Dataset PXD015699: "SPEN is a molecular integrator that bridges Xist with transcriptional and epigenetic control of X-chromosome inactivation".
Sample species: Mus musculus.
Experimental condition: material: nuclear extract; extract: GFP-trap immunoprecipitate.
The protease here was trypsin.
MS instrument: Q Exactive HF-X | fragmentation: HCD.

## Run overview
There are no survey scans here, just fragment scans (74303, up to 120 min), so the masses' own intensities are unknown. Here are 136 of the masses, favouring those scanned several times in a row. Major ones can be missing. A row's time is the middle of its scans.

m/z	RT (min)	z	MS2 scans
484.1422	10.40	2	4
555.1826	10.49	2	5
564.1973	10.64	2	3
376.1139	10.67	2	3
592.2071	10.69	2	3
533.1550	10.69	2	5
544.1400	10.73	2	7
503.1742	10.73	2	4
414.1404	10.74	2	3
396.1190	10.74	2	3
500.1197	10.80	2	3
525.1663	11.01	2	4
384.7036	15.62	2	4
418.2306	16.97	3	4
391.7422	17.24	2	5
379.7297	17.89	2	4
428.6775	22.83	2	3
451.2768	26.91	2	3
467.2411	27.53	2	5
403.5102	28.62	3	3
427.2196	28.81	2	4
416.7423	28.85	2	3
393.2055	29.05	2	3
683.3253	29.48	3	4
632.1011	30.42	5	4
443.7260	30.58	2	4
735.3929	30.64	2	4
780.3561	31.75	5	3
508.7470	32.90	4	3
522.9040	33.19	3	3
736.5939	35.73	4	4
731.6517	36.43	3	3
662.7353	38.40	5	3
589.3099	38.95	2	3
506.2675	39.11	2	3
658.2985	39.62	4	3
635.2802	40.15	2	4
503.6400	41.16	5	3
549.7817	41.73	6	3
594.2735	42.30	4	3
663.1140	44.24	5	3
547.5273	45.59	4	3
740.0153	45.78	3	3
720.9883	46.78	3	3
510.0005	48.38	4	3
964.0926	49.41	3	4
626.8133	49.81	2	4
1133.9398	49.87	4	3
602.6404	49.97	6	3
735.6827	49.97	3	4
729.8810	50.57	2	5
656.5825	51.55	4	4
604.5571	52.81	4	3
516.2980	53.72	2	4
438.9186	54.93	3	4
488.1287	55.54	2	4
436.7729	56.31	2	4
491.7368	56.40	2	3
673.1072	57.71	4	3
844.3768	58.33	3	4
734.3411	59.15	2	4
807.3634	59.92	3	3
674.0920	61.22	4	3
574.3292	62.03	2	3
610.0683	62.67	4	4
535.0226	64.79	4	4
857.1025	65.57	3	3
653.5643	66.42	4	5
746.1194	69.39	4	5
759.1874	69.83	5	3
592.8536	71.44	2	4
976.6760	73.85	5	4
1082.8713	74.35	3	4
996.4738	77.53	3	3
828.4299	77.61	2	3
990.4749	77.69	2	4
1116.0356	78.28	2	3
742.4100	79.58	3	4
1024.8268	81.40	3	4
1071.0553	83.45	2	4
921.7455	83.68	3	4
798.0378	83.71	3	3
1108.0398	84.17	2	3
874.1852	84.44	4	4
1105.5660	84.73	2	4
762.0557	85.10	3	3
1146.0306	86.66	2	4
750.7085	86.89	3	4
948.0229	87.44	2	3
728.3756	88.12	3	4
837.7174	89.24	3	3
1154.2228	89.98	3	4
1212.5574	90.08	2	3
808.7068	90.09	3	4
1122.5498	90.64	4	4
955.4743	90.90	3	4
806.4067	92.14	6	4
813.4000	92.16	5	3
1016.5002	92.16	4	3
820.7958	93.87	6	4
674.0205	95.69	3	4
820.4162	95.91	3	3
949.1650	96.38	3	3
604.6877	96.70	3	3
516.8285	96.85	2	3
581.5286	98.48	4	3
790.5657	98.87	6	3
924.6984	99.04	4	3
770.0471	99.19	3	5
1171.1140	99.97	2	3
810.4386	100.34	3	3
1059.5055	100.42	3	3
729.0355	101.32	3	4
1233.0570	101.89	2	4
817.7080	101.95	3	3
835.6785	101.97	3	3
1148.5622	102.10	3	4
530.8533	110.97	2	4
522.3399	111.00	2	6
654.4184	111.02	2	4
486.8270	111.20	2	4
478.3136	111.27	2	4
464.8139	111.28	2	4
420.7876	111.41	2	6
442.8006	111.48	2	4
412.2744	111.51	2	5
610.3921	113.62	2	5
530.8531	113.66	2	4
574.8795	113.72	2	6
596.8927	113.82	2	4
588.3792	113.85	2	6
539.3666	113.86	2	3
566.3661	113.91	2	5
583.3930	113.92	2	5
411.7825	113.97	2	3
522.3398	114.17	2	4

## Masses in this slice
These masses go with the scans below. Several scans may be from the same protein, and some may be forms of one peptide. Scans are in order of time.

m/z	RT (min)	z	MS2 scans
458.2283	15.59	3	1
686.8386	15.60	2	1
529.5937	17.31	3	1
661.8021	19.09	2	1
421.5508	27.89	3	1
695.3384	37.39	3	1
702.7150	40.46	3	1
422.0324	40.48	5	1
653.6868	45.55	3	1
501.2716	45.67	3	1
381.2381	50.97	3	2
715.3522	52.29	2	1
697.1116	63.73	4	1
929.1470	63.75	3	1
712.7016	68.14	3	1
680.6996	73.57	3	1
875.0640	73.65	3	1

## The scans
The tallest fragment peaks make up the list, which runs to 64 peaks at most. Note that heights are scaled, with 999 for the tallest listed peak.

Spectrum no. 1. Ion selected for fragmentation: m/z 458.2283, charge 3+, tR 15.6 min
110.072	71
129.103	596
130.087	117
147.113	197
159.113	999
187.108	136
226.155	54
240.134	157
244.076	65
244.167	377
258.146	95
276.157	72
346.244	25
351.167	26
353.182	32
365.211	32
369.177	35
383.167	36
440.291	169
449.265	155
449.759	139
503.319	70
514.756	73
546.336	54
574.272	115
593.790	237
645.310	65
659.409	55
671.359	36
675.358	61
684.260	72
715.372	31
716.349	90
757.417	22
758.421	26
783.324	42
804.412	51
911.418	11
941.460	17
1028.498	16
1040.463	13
Annotated peaks: [(147.113, "y(1)"), (276.157, "y(2)"), (503.319, "y(4)"), (804.412, "y(7)"), (1028.498, "y(9)"), (514.756, "y(9) 2+"), (593.790, "y(11) 2+"), (187.108, "b(2)"), (129.103, "y(1)-H2O"), (130.087, "y(1)-NH3"), (258.146, "y(2)-H2O"), (159.113, "a(2)"), (383.167, "internal-SASH"), (110.072, "Imm-H")]
ID: SVSASHEGDVKEK
Est. probability: 99%
Close rivals: none in contention
Protein: Delta(14)-sterol reductase LBR (Lbr, Q3U9G9)

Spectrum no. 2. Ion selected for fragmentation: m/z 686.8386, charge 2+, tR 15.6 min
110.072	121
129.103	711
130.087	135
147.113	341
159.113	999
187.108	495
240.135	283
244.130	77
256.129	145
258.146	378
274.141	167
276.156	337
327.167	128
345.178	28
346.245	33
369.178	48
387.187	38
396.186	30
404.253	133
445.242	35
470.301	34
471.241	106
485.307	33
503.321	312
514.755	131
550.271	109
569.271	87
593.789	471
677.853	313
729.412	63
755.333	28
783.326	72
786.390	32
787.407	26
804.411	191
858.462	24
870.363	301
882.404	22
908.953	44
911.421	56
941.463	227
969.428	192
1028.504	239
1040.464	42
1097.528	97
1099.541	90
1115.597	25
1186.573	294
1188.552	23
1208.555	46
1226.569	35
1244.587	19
The same neutral mass as scan 1, at another charge and at about the same time. The peaks in common include scan 1's b(2), y(1), y(2), y(4), y(7), y(9), y(9) 2+ and y(11) 2+.
Annotated peaks: [(147.113, "y(1)"), (276.156, "y(2)"), (404.253, "y(3)"), (503.321, "y(4)"), (804.411, "y(7)"), (941.463, "y(8)"), (471.241, "y(8) 2+"), (1028.504, "y(9)"), (514.755, "y(9) 2+"), (1099.541, "y(10)"), (550.271, "y(10) 2+"), (1186.573, "y(11)"), (593.789, "y(11) 2+"), (187.108, "b(2)"), (274.141, "b(3)"), (345.178, "b(4)"), (569.271, "b(6)"), (755.333, "b(8)"), (870.363, "b(9)"), (969.428, "b(10)"), (1097.528, "b(11)"), (1226.569, "b(12)"), (129.103, "y(1)-H2O"), (130.087, "y(1)-NH3"), (258.146, "y(2)-H2O"), (485.307, "y(4)-H2O"), (256.129, "b(3)-H2O"), (327.167, "b(4)-H2O"), (1208.555, "b(12)-H2O"), (159.113, "a(2)"), (110.072, "Imm-H")]
ID: SVSASHEGDVKEK
Est. probability: 99%
Close rivals: none in contention
Protein: Delta(14)-sterol reductase LBR (Lbr, Q3U9G9)

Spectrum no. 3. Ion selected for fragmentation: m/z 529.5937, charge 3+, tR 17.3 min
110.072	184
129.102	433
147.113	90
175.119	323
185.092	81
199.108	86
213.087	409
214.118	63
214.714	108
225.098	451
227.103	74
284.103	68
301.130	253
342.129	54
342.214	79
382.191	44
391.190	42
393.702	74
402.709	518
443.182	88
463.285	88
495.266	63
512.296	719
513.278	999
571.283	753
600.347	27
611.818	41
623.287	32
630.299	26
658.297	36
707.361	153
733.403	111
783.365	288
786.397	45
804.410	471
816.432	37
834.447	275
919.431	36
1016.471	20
Annotated peaks: [(147.113, "y(1)"), (463.285, "y(4)"), (707.361, "y(6)"), (804.410, "y(7)"), (402.709, "y(7) 2+"), (919.431, "y(8)"), (623.287, "y(12) 2+"), (342.214, "b(3)"), (571.283, "b(6)"), (783.365, "b(8)"), (129.102, "y(1)-H2O"), (786.397, "y(7)-H2O"), (393.702, "y(7)-H2O 2+"), (214.118, "internal-VGG"), (342.129, "internal-DPE")]
ID: KNVGGDPDPEDTKSK
Est. probability: 99%
Close rivals: none in contention
Protein: Protein TASOR (Tasor, Q69ZR9)

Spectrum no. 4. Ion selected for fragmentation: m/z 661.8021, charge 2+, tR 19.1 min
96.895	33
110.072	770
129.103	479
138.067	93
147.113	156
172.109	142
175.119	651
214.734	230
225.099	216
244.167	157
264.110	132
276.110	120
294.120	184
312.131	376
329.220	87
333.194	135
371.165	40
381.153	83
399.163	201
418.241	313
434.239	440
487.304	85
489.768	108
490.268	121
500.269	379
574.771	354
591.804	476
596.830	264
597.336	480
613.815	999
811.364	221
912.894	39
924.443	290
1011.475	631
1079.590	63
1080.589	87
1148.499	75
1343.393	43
Annotated peaks: [(175.119, "y(1)"), (418.241, "y(3)"), (811.364, "y(6)"), (924.443, "y(7)"), (1011.475, "y(8)"), (574.771, "y(9) 2+"), (312.131, "b(3)"), (399.163, "b(4)"), (294.120, "b(3)-H2O"), (381.153, "b(4)-H2O"), (371.165, "a(4)"), (225.099, "internal-SH"), (110.072, "Imm-H")]
ID: SSHSLDYDKDR
Est. probability: 99%
Close rivals: none in contention
Protein: Protein TASOR (Tasor, Q69ZR9)

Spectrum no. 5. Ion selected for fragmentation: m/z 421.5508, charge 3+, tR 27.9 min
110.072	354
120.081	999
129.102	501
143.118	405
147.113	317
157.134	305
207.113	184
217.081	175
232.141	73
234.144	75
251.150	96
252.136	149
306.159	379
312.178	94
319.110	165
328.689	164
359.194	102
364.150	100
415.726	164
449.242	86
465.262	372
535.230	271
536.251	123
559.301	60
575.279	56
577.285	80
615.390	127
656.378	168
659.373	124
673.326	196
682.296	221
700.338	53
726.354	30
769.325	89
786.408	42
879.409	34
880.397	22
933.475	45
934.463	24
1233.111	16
Annotated peaks: [(147.113, "y(1)"), (234.144, "y(2)"), (673.326, "y(6)"), (786.408, "y(7)"), (933.475, "y(8)"), (575.279, "y(10) 2+"), (129.102, "y(1)-H2O"), (364.150, "internal-SEF"), (110.072, "Imm-H"), (120.081, "Imm-F")]
ID: LSEFIHSNTSK
Est. probability: 99%
Close rivals: none in contention
Protein: Protein TASOR (Tasor, Q69ZR9)

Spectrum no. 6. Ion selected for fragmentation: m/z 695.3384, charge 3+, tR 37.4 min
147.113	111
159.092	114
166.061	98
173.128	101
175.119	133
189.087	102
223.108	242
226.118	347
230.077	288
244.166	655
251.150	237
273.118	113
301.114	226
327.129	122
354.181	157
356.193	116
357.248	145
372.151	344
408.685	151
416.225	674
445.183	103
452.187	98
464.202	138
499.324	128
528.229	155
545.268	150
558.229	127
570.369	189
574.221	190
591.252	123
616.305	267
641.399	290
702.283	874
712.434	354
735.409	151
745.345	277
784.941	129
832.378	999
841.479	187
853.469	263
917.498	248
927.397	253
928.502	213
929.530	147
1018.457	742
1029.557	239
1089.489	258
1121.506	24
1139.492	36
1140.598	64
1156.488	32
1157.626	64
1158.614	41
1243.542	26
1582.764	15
Annotated peaks: [(147.113, "y(1)"), (244.166, "y(2)"), (357.248, "y(3)"), (499.324, "y(5)"), (570.369, "y(6)"), (641.399, "y(7)"), (712.434, "y(8)"), (841.479, "y(9)"), (928.502, "y(10)"), (1029.557, "y(11)"), (1157.626, "y(12)"), (445.183, "b(4)"), (574.221, "b(5)"), (702.283, "b(6)"), (927.397, "b(8)"), (464.202, "b(8) 2+"), (528.229, "b(9) 2+"), (1156.488, "b(10)"), (1243.542, "b(11)"), (1140.598, "y(12)-NH3"), (223.108, "a(2)"), (452.187, "internal-GHEQ")]
ID: SYGHEQPQQTSEAAAAALPK
Est. probability: 99%
Close rivals: none in contention
Protein: Protein TASOR (Tasor, Q69ZR9)
Likely also present: GGDAAWSEAEPGSR, charge 2, m/z 695.31; its peaks: y(1) 175.119, b(3) 230.077, b(4) 301.114, b(5) 372.151, y(4) 416.225, y(5) 545.268, b(6) 558.229, y(6) 616.305, y(7) 745.345, y(8) 832.378, y(9) 1018.457

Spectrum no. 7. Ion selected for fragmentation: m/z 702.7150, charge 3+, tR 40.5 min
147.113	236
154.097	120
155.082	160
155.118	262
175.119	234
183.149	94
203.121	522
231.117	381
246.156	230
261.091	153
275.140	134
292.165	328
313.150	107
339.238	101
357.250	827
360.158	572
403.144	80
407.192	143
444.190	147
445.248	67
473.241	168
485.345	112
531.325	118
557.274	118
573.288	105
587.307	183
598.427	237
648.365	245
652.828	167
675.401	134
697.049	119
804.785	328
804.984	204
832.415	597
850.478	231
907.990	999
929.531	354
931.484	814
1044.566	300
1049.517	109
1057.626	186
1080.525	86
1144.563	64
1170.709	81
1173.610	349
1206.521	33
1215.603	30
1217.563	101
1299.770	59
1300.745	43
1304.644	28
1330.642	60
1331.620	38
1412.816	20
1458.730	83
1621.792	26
Annotated peaks: [(147.113, "y(1)"), (357.250, "y(3)"), (485.345, "y(4)"), (598.427, "y(5)"), (929.531, "y(8)"), (1057.626, "y(9)"), (1170.709, "y(10)"), (850.478, "y(15) 2+"), (907.990, "y(16) 2+"), (648.365, "y(17) 3+"), (292.165, "b(2)"), (407.192, "b(3)"), (1049.517, "b(9)"), (1621.792, "b(14)"), (339.238, "y(3)-H2O"), (275.140, "b(2)-NH3"), (403.144, "internal-DGTE")]
ID: YKDGTELELKESDIKPLK
Est. probability: 99%
Close rivals: none in contention
Protein: Delta(14)-sterol reductase LBR (Lbr, Q3U9G9)
Likely also present: VMEIVDADEKVR, charge 2, m/z 702.36; its peaks: y(1) 175.119, b(2) 231.117, b(3) 360.158, b(4) 473.241, y(4) 531.325, y(7) 832.415, y(8) 931.484, y(9) 1044.566, y(10) 1173.610, y(11) 1304.644

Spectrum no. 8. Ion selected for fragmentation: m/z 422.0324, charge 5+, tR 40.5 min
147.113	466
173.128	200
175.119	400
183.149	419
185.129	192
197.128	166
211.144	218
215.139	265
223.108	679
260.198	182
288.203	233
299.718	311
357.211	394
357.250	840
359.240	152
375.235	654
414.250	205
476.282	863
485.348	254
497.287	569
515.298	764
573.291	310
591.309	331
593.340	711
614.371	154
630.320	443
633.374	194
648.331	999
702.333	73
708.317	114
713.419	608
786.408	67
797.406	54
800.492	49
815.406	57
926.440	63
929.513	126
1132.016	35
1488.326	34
Same neutral mass as scan 7, at another charge and at about the same time. The peaks in common include that scan's y(1), y(3), y(4) and y(8).
Annotated peaks: [(147.113, "y(1)"), (260.198, "y(2)"), (357.250, "y(3)"), (485.348, "y(4)"), (299.718, "y(5) 2+"), (800.492, "y(7)"), (929.513, "y(8)")]
ID: YKDGTELELKESDIKPLK
Est. probability: 90%
Close rivals: none in contention
Protein: Delta(14)-sterol reductase LBR (Lbr, Q3U9G9)
Likely also present: KWVTVGDTSLR, charge 3, m/z 421.23; its peaks: y(1) 175.119, y(2) 288.203, y(3) 375.235, b(3) 414.250, y(4) 476.282, b(4) 515.298, y(5) 591.309, b(5) 614.371, y(6) 648.331

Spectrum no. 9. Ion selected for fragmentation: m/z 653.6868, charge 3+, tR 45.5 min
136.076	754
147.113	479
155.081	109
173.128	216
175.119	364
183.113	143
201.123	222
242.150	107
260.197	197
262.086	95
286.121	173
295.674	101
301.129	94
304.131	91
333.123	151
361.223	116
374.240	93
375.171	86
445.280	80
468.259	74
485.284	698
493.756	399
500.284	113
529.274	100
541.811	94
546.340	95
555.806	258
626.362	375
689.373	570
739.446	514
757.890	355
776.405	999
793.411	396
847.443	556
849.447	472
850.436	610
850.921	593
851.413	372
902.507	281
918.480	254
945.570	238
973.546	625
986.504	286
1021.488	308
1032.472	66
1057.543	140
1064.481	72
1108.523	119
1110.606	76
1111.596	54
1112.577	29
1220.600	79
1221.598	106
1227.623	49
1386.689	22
Annotated peaks: [(147.113, "y(1)"), (260.197, "y(2)"), (374.240, "y(3)"), (445.280, "y(4)"), (849.447, "y(7)"), (986.504, "y(8)"), (493.756, "y(8) 2+"), (1057.543, "y(9)"), (529.274, "y(9) 2+"), (1220.600, "y(10)"), (626.362, "b(6)"), (739.446, "b(7)"), (902.507, "b(8)"), (973.546, "b(9)"), (1110.606, "b(10)"), (555.806, "b(10) 2+"), (757.890, "b(13) 2+"), (793.411, "b(14) 2+"), (850.436, "b(15) 2+"), (361.223, "b(7)-H2O 2+"), (136.076, "Imm-Y"), (1221.598, "y(10) 13C")]
ID: RVPATTLYAHFEQANIK
Est. probability: 99%
Close rivals: none in contention
Protein: Nuclear pore complex protein Nup54 (Nup54, Q8BTS4)

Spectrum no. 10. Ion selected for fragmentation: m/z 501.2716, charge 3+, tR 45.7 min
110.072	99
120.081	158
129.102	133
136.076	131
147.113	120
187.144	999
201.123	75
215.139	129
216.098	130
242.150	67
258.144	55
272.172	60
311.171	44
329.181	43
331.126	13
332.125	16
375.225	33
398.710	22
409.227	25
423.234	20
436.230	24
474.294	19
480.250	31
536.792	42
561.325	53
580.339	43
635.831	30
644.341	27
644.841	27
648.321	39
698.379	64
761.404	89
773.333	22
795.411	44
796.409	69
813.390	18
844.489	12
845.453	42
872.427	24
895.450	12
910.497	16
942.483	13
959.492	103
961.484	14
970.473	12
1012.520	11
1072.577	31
Annotated peaks: [(147.113, "y(1)"), (375.225, "y(3)"), (474.294, "y(4)"), (561.325, "y(5)"), (698.379, "y(6)"), (845.453, "y(7)"), (423.234, "y(7) 2+"), (959.492, "y(8)"), (480.250, "y(8) 2+"), (1072.577, "y(9)"), (536.792, "y(9) 2+"), (644.341, "y(11) 2+"), (215.139, "b(2)"), (329.181, "b(3)"), (129.102, "y(1)-H2O"), (258.144, "y(2)-H2O"), (635.831, "y(11)-NH3 2+"), (311.171, "b(3)-H2O"), (187.144, "a(2)"), (216.098, "internal-NT"), (110.072, "Imm-H"), (120.081, "Imm-F"), (644.841, "y(11) 2+ 13C")]
ID: TINTINFHSVVEK
Est. probability: 99%
Close rivals: none in contention
Protein: Protein TASOR (Tasor, Q69ZR9)

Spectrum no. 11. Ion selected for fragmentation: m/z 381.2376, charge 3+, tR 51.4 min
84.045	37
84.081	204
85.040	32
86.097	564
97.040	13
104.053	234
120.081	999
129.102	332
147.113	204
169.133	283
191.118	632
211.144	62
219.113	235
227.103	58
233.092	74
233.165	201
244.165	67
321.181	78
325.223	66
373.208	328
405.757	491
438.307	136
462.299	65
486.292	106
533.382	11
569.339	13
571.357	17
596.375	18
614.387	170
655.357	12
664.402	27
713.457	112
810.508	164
Annotated peaks: [(147.113, "y(1)"), (373.208, "y(3)"), (486.292, "y(4)"), (614.387, "y(5)"), (713.457, "y(6)"), (810.508, "y(7)"), (405.757, "y(7) 2+"), (462.299, "y(8) 2+"), (219.113, "b(2)"), (129.102, "y(1)-H2O"), (596.375, "y(5)-H2O"), (191.118, "a(2)"), (211.144, "internal-LP"), (227.103, "internal-PE"), (325.223, "internal-PVK"), (438.307, "internal-LPVK"), (664.402, "internal-PVKLPE"), (84.045, "Imm-E-H2O"), (84.081, "Imm-K-NH3"), (86.097, "Imm-L/I"), (120.081, "Imm-F")]
ID: AFLPVKLPEK
Est. probability: 99%
Close rivals: none in contention
Protein: Protein TASOR (Tasor, Q69ZR9)

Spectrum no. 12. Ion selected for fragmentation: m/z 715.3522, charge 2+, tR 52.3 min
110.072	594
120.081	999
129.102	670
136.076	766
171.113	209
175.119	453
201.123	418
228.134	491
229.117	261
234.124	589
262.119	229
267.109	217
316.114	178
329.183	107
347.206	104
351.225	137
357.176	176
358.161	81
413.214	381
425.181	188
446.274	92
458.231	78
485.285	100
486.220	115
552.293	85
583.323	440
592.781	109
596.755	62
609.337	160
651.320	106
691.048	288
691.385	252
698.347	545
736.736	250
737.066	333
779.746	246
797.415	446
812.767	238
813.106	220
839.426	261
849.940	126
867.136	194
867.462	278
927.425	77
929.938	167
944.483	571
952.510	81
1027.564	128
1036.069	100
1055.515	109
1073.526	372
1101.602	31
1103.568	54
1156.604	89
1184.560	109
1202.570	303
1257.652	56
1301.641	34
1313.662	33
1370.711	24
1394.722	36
Annotated peaks: [(413.214, "y(3)"), (583.323, "y(5)"), (698.347, "y(6)"), (797.415, "y(7)"), (944.483, "y(8)"), (1073.526, "y(9)"), (1202.570, "y(10)"), (1301.641, "y(11)"), (651.320, "y(11) 2+"), (228.134, "b(3)"), (357.176, "b(4)"), (486.220, "b(5)"), (129.102, "y(1)-H2O"), (1055.515, "y(9)-H2O"), (1184.560, "y(10)-H2O"), (592.781, "y(10)-H2O 2+"), (329.183, "a(4)"), (171.113, "internal-GL"), (201.123, "internal-VE-CO"), (229.117, "internal-VE"), (267.109, "internal-HE"), (358.161, "internal-VEE"), (110.072, "Imm-H"), (120.081, "Imm-F")]
ID: AGVEEFVDGLHEK
Est. probability: 99%
Close rivals: none in contention
Protein: Protein TASOR (Tasor, Q69ZR9)

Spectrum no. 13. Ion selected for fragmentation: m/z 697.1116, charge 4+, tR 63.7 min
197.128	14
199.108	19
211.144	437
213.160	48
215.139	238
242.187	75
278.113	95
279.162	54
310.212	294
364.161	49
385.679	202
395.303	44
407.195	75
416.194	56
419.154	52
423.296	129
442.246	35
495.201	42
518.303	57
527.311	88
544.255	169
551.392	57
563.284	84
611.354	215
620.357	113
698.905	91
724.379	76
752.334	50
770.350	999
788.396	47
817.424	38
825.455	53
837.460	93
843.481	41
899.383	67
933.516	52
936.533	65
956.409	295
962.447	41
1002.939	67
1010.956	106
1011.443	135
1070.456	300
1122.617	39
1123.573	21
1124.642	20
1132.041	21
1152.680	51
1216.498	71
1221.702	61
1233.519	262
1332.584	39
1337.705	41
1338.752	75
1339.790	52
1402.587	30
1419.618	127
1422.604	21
Annotated peaks: [(407.195, "y(3)"), (544.255, "y(4)"), (770.350, "y(6)"), (385.679, "y(6) 2+"), (956.409, "y(8)"), (1070.456, "y(9)"), (1233.519, "y(10)"), (1332.584, "y(11)"), (1419.618, "y(12)"), (1010.956, "y(18) 2+"), (215.139, "b(2)"), (752.334, "y(6)-H2O"), (1216.498, "y(10)-NH3"), (1402.587, "y(12)-NH3"), (197.128, "b(2)-H2O"), (199.108, "internal-TP"), (211.144, "internal-PL"), (213.160, "internal-LV"), (242.187, "internal-LK"), (278.113, "internal-YN"), (310.212, "internal-PLV"), (364.161, "internal-PEH"), (416.194, "internal-PFGN"), (423.296, "internal-PLVL"), (495.201, "internal-PEHM"), (551.392, "internal-PLVLK")]
ID: LTPLVLKPFGNSVSVYNGEPEHMEK
Est. probability: 98%
Close rivals: none in contention
Protein: Delta(14)-sterol reductase LBR (Lbr, Q3U9G9)

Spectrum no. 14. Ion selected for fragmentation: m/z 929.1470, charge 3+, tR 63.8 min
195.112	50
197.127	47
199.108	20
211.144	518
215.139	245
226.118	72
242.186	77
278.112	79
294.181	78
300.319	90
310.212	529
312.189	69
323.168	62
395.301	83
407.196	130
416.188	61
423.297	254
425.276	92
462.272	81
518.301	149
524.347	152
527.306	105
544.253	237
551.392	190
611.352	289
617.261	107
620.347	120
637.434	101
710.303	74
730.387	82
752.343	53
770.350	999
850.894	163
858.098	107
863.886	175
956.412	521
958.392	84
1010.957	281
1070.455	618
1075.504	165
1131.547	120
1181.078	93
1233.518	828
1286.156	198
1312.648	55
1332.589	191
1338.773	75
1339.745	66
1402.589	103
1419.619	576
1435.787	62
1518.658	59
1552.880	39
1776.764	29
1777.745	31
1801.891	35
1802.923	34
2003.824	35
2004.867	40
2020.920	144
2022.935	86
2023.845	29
The same neutral mass as scan 13, at another charge and at about the same time. Shared peaks include scan 13's y(4), y(6), y(8), y(9), y(10), y(11), y(12) and y(18) 2+.
Annotated peaks: [(407.196, "y(3)"), (544.253, "y(4)"), (770.350, "y(6)"), (956.412, "y(8)"), (1070.455, "y(9)"), (1233.518, "y(10)"), (617.261, "y(10) 2+"), (1332.589, "y(11)"), (1419.619, "y(12)"), (2020.920, "y(18)"), (1010.957, "y(18) 2+"), (1131.547, "y(20) 2+"), (1181.078, "y(21) 2+"), (1286.156, "y(23) 2+"), (215.139, "b(2)"), (312.189, "b(3)"), (425.276, "b(4)"), (524.347, "b(5)"), (637.434, "b(6)"), (752.343, "y(6)-H2O"), (1402.589, "y(12)-NH3"), (197.127, "b(2)-H2O"), (294.181, "b(3)-H2O"), (199.108, "internal-TP"), (211.144, "internal-PL"), (242.186, "internal-LK"), (278.112, "internal-YN"), (310.212, "internal-PLV"), (423.297, "internal-PLVL"), (551.392, "internal-PLVLK")]
ID: LTPLVLKPFGNSVSVYNGEPEHMEK
Est. probability: 99%
Close rivals: none in contention
Protein: Delta(14)-sterol reductase LBR (Lbr, Q3U9G9)

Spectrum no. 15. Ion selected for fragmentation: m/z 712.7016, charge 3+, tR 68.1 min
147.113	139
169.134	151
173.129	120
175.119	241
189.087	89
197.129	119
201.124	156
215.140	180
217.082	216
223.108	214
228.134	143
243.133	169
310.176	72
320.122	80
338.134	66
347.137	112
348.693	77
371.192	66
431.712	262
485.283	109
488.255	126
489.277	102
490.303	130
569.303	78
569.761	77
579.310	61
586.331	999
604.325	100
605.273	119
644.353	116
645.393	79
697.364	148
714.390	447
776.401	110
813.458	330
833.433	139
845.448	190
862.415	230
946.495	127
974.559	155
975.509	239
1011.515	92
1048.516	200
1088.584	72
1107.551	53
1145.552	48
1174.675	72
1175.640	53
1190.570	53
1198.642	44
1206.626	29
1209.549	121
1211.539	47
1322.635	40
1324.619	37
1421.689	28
Annotated peaks: [(147.113, "y(1)"), (604.325, "y(5)"), (1048.516, "y(9)"), (862.415, "b(7)"), (431.712, "b(7) 2+"), (975.509, "b(8)"), (488.255, "b(8) 2+"), (1088.584, "b(9)"), (579.310, "b(10)-H2O 2+"), (371.192, "internal-ELQ")]
ID: [-17.0265]-QHQTRLDIISEDISELQK
Est. probability: 65%
Close rivals: none in contention
Protein: Nuclear pore complex protein Nup54 (Nup54, Q8BTS4), if the peptide is right

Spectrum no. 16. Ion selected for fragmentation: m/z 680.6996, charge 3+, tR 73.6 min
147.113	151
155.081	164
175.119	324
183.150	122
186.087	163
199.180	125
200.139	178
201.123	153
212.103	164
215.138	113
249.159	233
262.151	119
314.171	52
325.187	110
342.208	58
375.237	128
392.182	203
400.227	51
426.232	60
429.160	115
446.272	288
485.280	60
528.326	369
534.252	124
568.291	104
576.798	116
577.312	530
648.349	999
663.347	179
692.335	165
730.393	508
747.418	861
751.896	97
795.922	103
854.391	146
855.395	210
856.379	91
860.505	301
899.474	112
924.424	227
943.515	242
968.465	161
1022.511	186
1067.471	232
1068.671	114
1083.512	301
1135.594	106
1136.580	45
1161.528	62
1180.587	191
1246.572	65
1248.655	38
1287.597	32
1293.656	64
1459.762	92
Annotated peaks: [(175.119, "y(1)"), (262.151, "y(2)"), (375.237, "y(3)"), (446.272, "y(4)"), (577.312, "y(5)"), (648.349, "y(6)"), (747.418, "y(7)"), (860.505, "y(8)"), (342.208, "b(3)"), (534.252, "b(10) 2+"), (1180.587, "b(11)"), (1293.656, "b(12)"), (730.393, "y(7)-NH3"), (325.187, "b(3)-NH3"), (201.123, "internal-LS"), (426.232, "internal-KPEA"), (429.160, "internal-PSED")]
ID: VNKPEAPSEDLLVAMALSR
Est. probability: 99%
Close rivals: none in contention
Protein: Structure-specific endonuclease subunit SLX4 (Slx4, Q6P1D7)

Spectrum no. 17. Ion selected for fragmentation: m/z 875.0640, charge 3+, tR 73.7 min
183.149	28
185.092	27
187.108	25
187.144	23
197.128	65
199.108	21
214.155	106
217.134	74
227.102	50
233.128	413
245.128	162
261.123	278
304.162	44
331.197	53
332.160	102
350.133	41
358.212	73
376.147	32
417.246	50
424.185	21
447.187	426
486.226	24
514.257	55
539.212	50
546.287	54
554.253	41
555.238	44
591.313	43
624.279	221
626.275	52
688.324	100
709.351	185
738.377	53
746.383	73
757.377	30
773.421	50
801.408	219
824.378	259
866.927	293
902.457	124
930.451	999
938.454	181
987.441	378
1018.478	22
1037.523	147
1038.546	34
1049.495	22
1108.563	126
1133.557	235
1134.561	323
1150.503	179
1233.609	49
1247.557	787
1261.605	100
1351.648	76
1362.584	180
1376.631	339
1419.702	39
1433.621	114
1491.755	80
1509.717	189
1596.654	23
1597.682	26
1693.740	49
Annotated peaks: [(304.162, "y(2)"), (417.246, "y(3)"), (546.287, "y(4)"), (709.351, "y(5)"), (824.378, "y(6)"), (987.441, "y(7)"), (1150.503, "y(8)"), (1247.557, "y(9)"), (624.279, "y(9) 2+"), (1362.584, "y(10)"), (1433.621, "y(11)"), (1693.740, "y(13)"), (486.226, "b(4)"), (688.324, "b(6)"), (801.408, "b(7)"), (930.451, "b(8)"), (514.257, "b(9) 2+"), (1261.605, "b(11)"), (1376.631, "b(12)"), (187.108, "a(2)"), (902.457, "a(8)"), (1233.609, "a(11)"), (199.108, "internal-EP-CO"), (227.102, "internal-EP"), (233.128, "internal-PY-CO"), (261.123, "internal-PY"), (332.160, "internal-PYA"), (350.133, "internal-YAD"), (376.147, "internal-DPY"), (424.185, "internal-PYY"), (447.187, "internal-PYAD"), (539.212, "internal-DPYY")]
ID: DVRDTTLEPYADPYYDYEIER
Est. probability: 99%
Close rivals: none in contention
Protein: Zinc finger CCCH domain-containing protein 18 (Zc3h18, Q0P678)

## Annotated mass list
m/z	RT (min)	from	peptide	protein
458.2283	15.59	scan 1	SVSASHEGDVKEK	Lbr
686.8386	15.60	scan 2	SVSASHEGDVKEK	Lbr
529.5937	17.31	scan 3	KNVGGDPDPEDTKSK	Tasor
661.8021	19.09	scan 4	SSHSLDYDKDR	Tasor
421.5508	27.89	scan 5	LSEFIHSNTSK	Tasor
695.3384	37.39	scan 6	SYGHEQPQQTSEAAAAALPK	Tasor
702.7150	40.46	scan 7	YKDGTELELKESDIKPLK	Lbr
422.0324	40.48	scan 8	YKDGTELELKESDIKPLK	Lbr
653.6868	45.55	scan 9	RVPATTLYAHFEQANIK	Nup54
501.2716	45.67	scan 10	TINTINFHSVVEK	Tasor
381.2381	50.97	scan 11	AFLPVKLPEK	Tasor
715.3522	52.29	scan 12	AGVEEFVDGLHEK	Tasor
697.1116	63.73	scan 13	LTPLVLKPFGNSVSVYNGEPEHMEK	Lbr
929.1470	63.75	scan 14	LTPLVLKPFGNSVSVYNGEPEHMEK	Lbr
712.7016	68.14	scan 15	[-17.0265]-QHQTRLDIISEDISELQK (uncertain)	Nup54, if the peptide is right
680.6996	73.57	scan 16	VNKPEAPSEDLLVAMALSR	Slx4
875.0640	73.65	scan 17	DVRDTTLEPYADPYYDYEIER	Zc3h18

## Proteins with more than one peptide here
- Scans 1, 2, 7, 8, 13 and 14: 3 peptides of Delta(14)-sterol reductase LBR (Lbr, Q3U9G9). These scans cover residues 41-58, 101-113 and 127-151 of its 626 residues.
- Scans 3, 4, 5, 6, 10, 11 and 12: 7 peptides of Protein TASOR (Tasor, Q69ZR9). These scans cover residues 63-82, 376-385, 539-551, 665-675, 688-702 and 1016-1039 of its 1610 residues.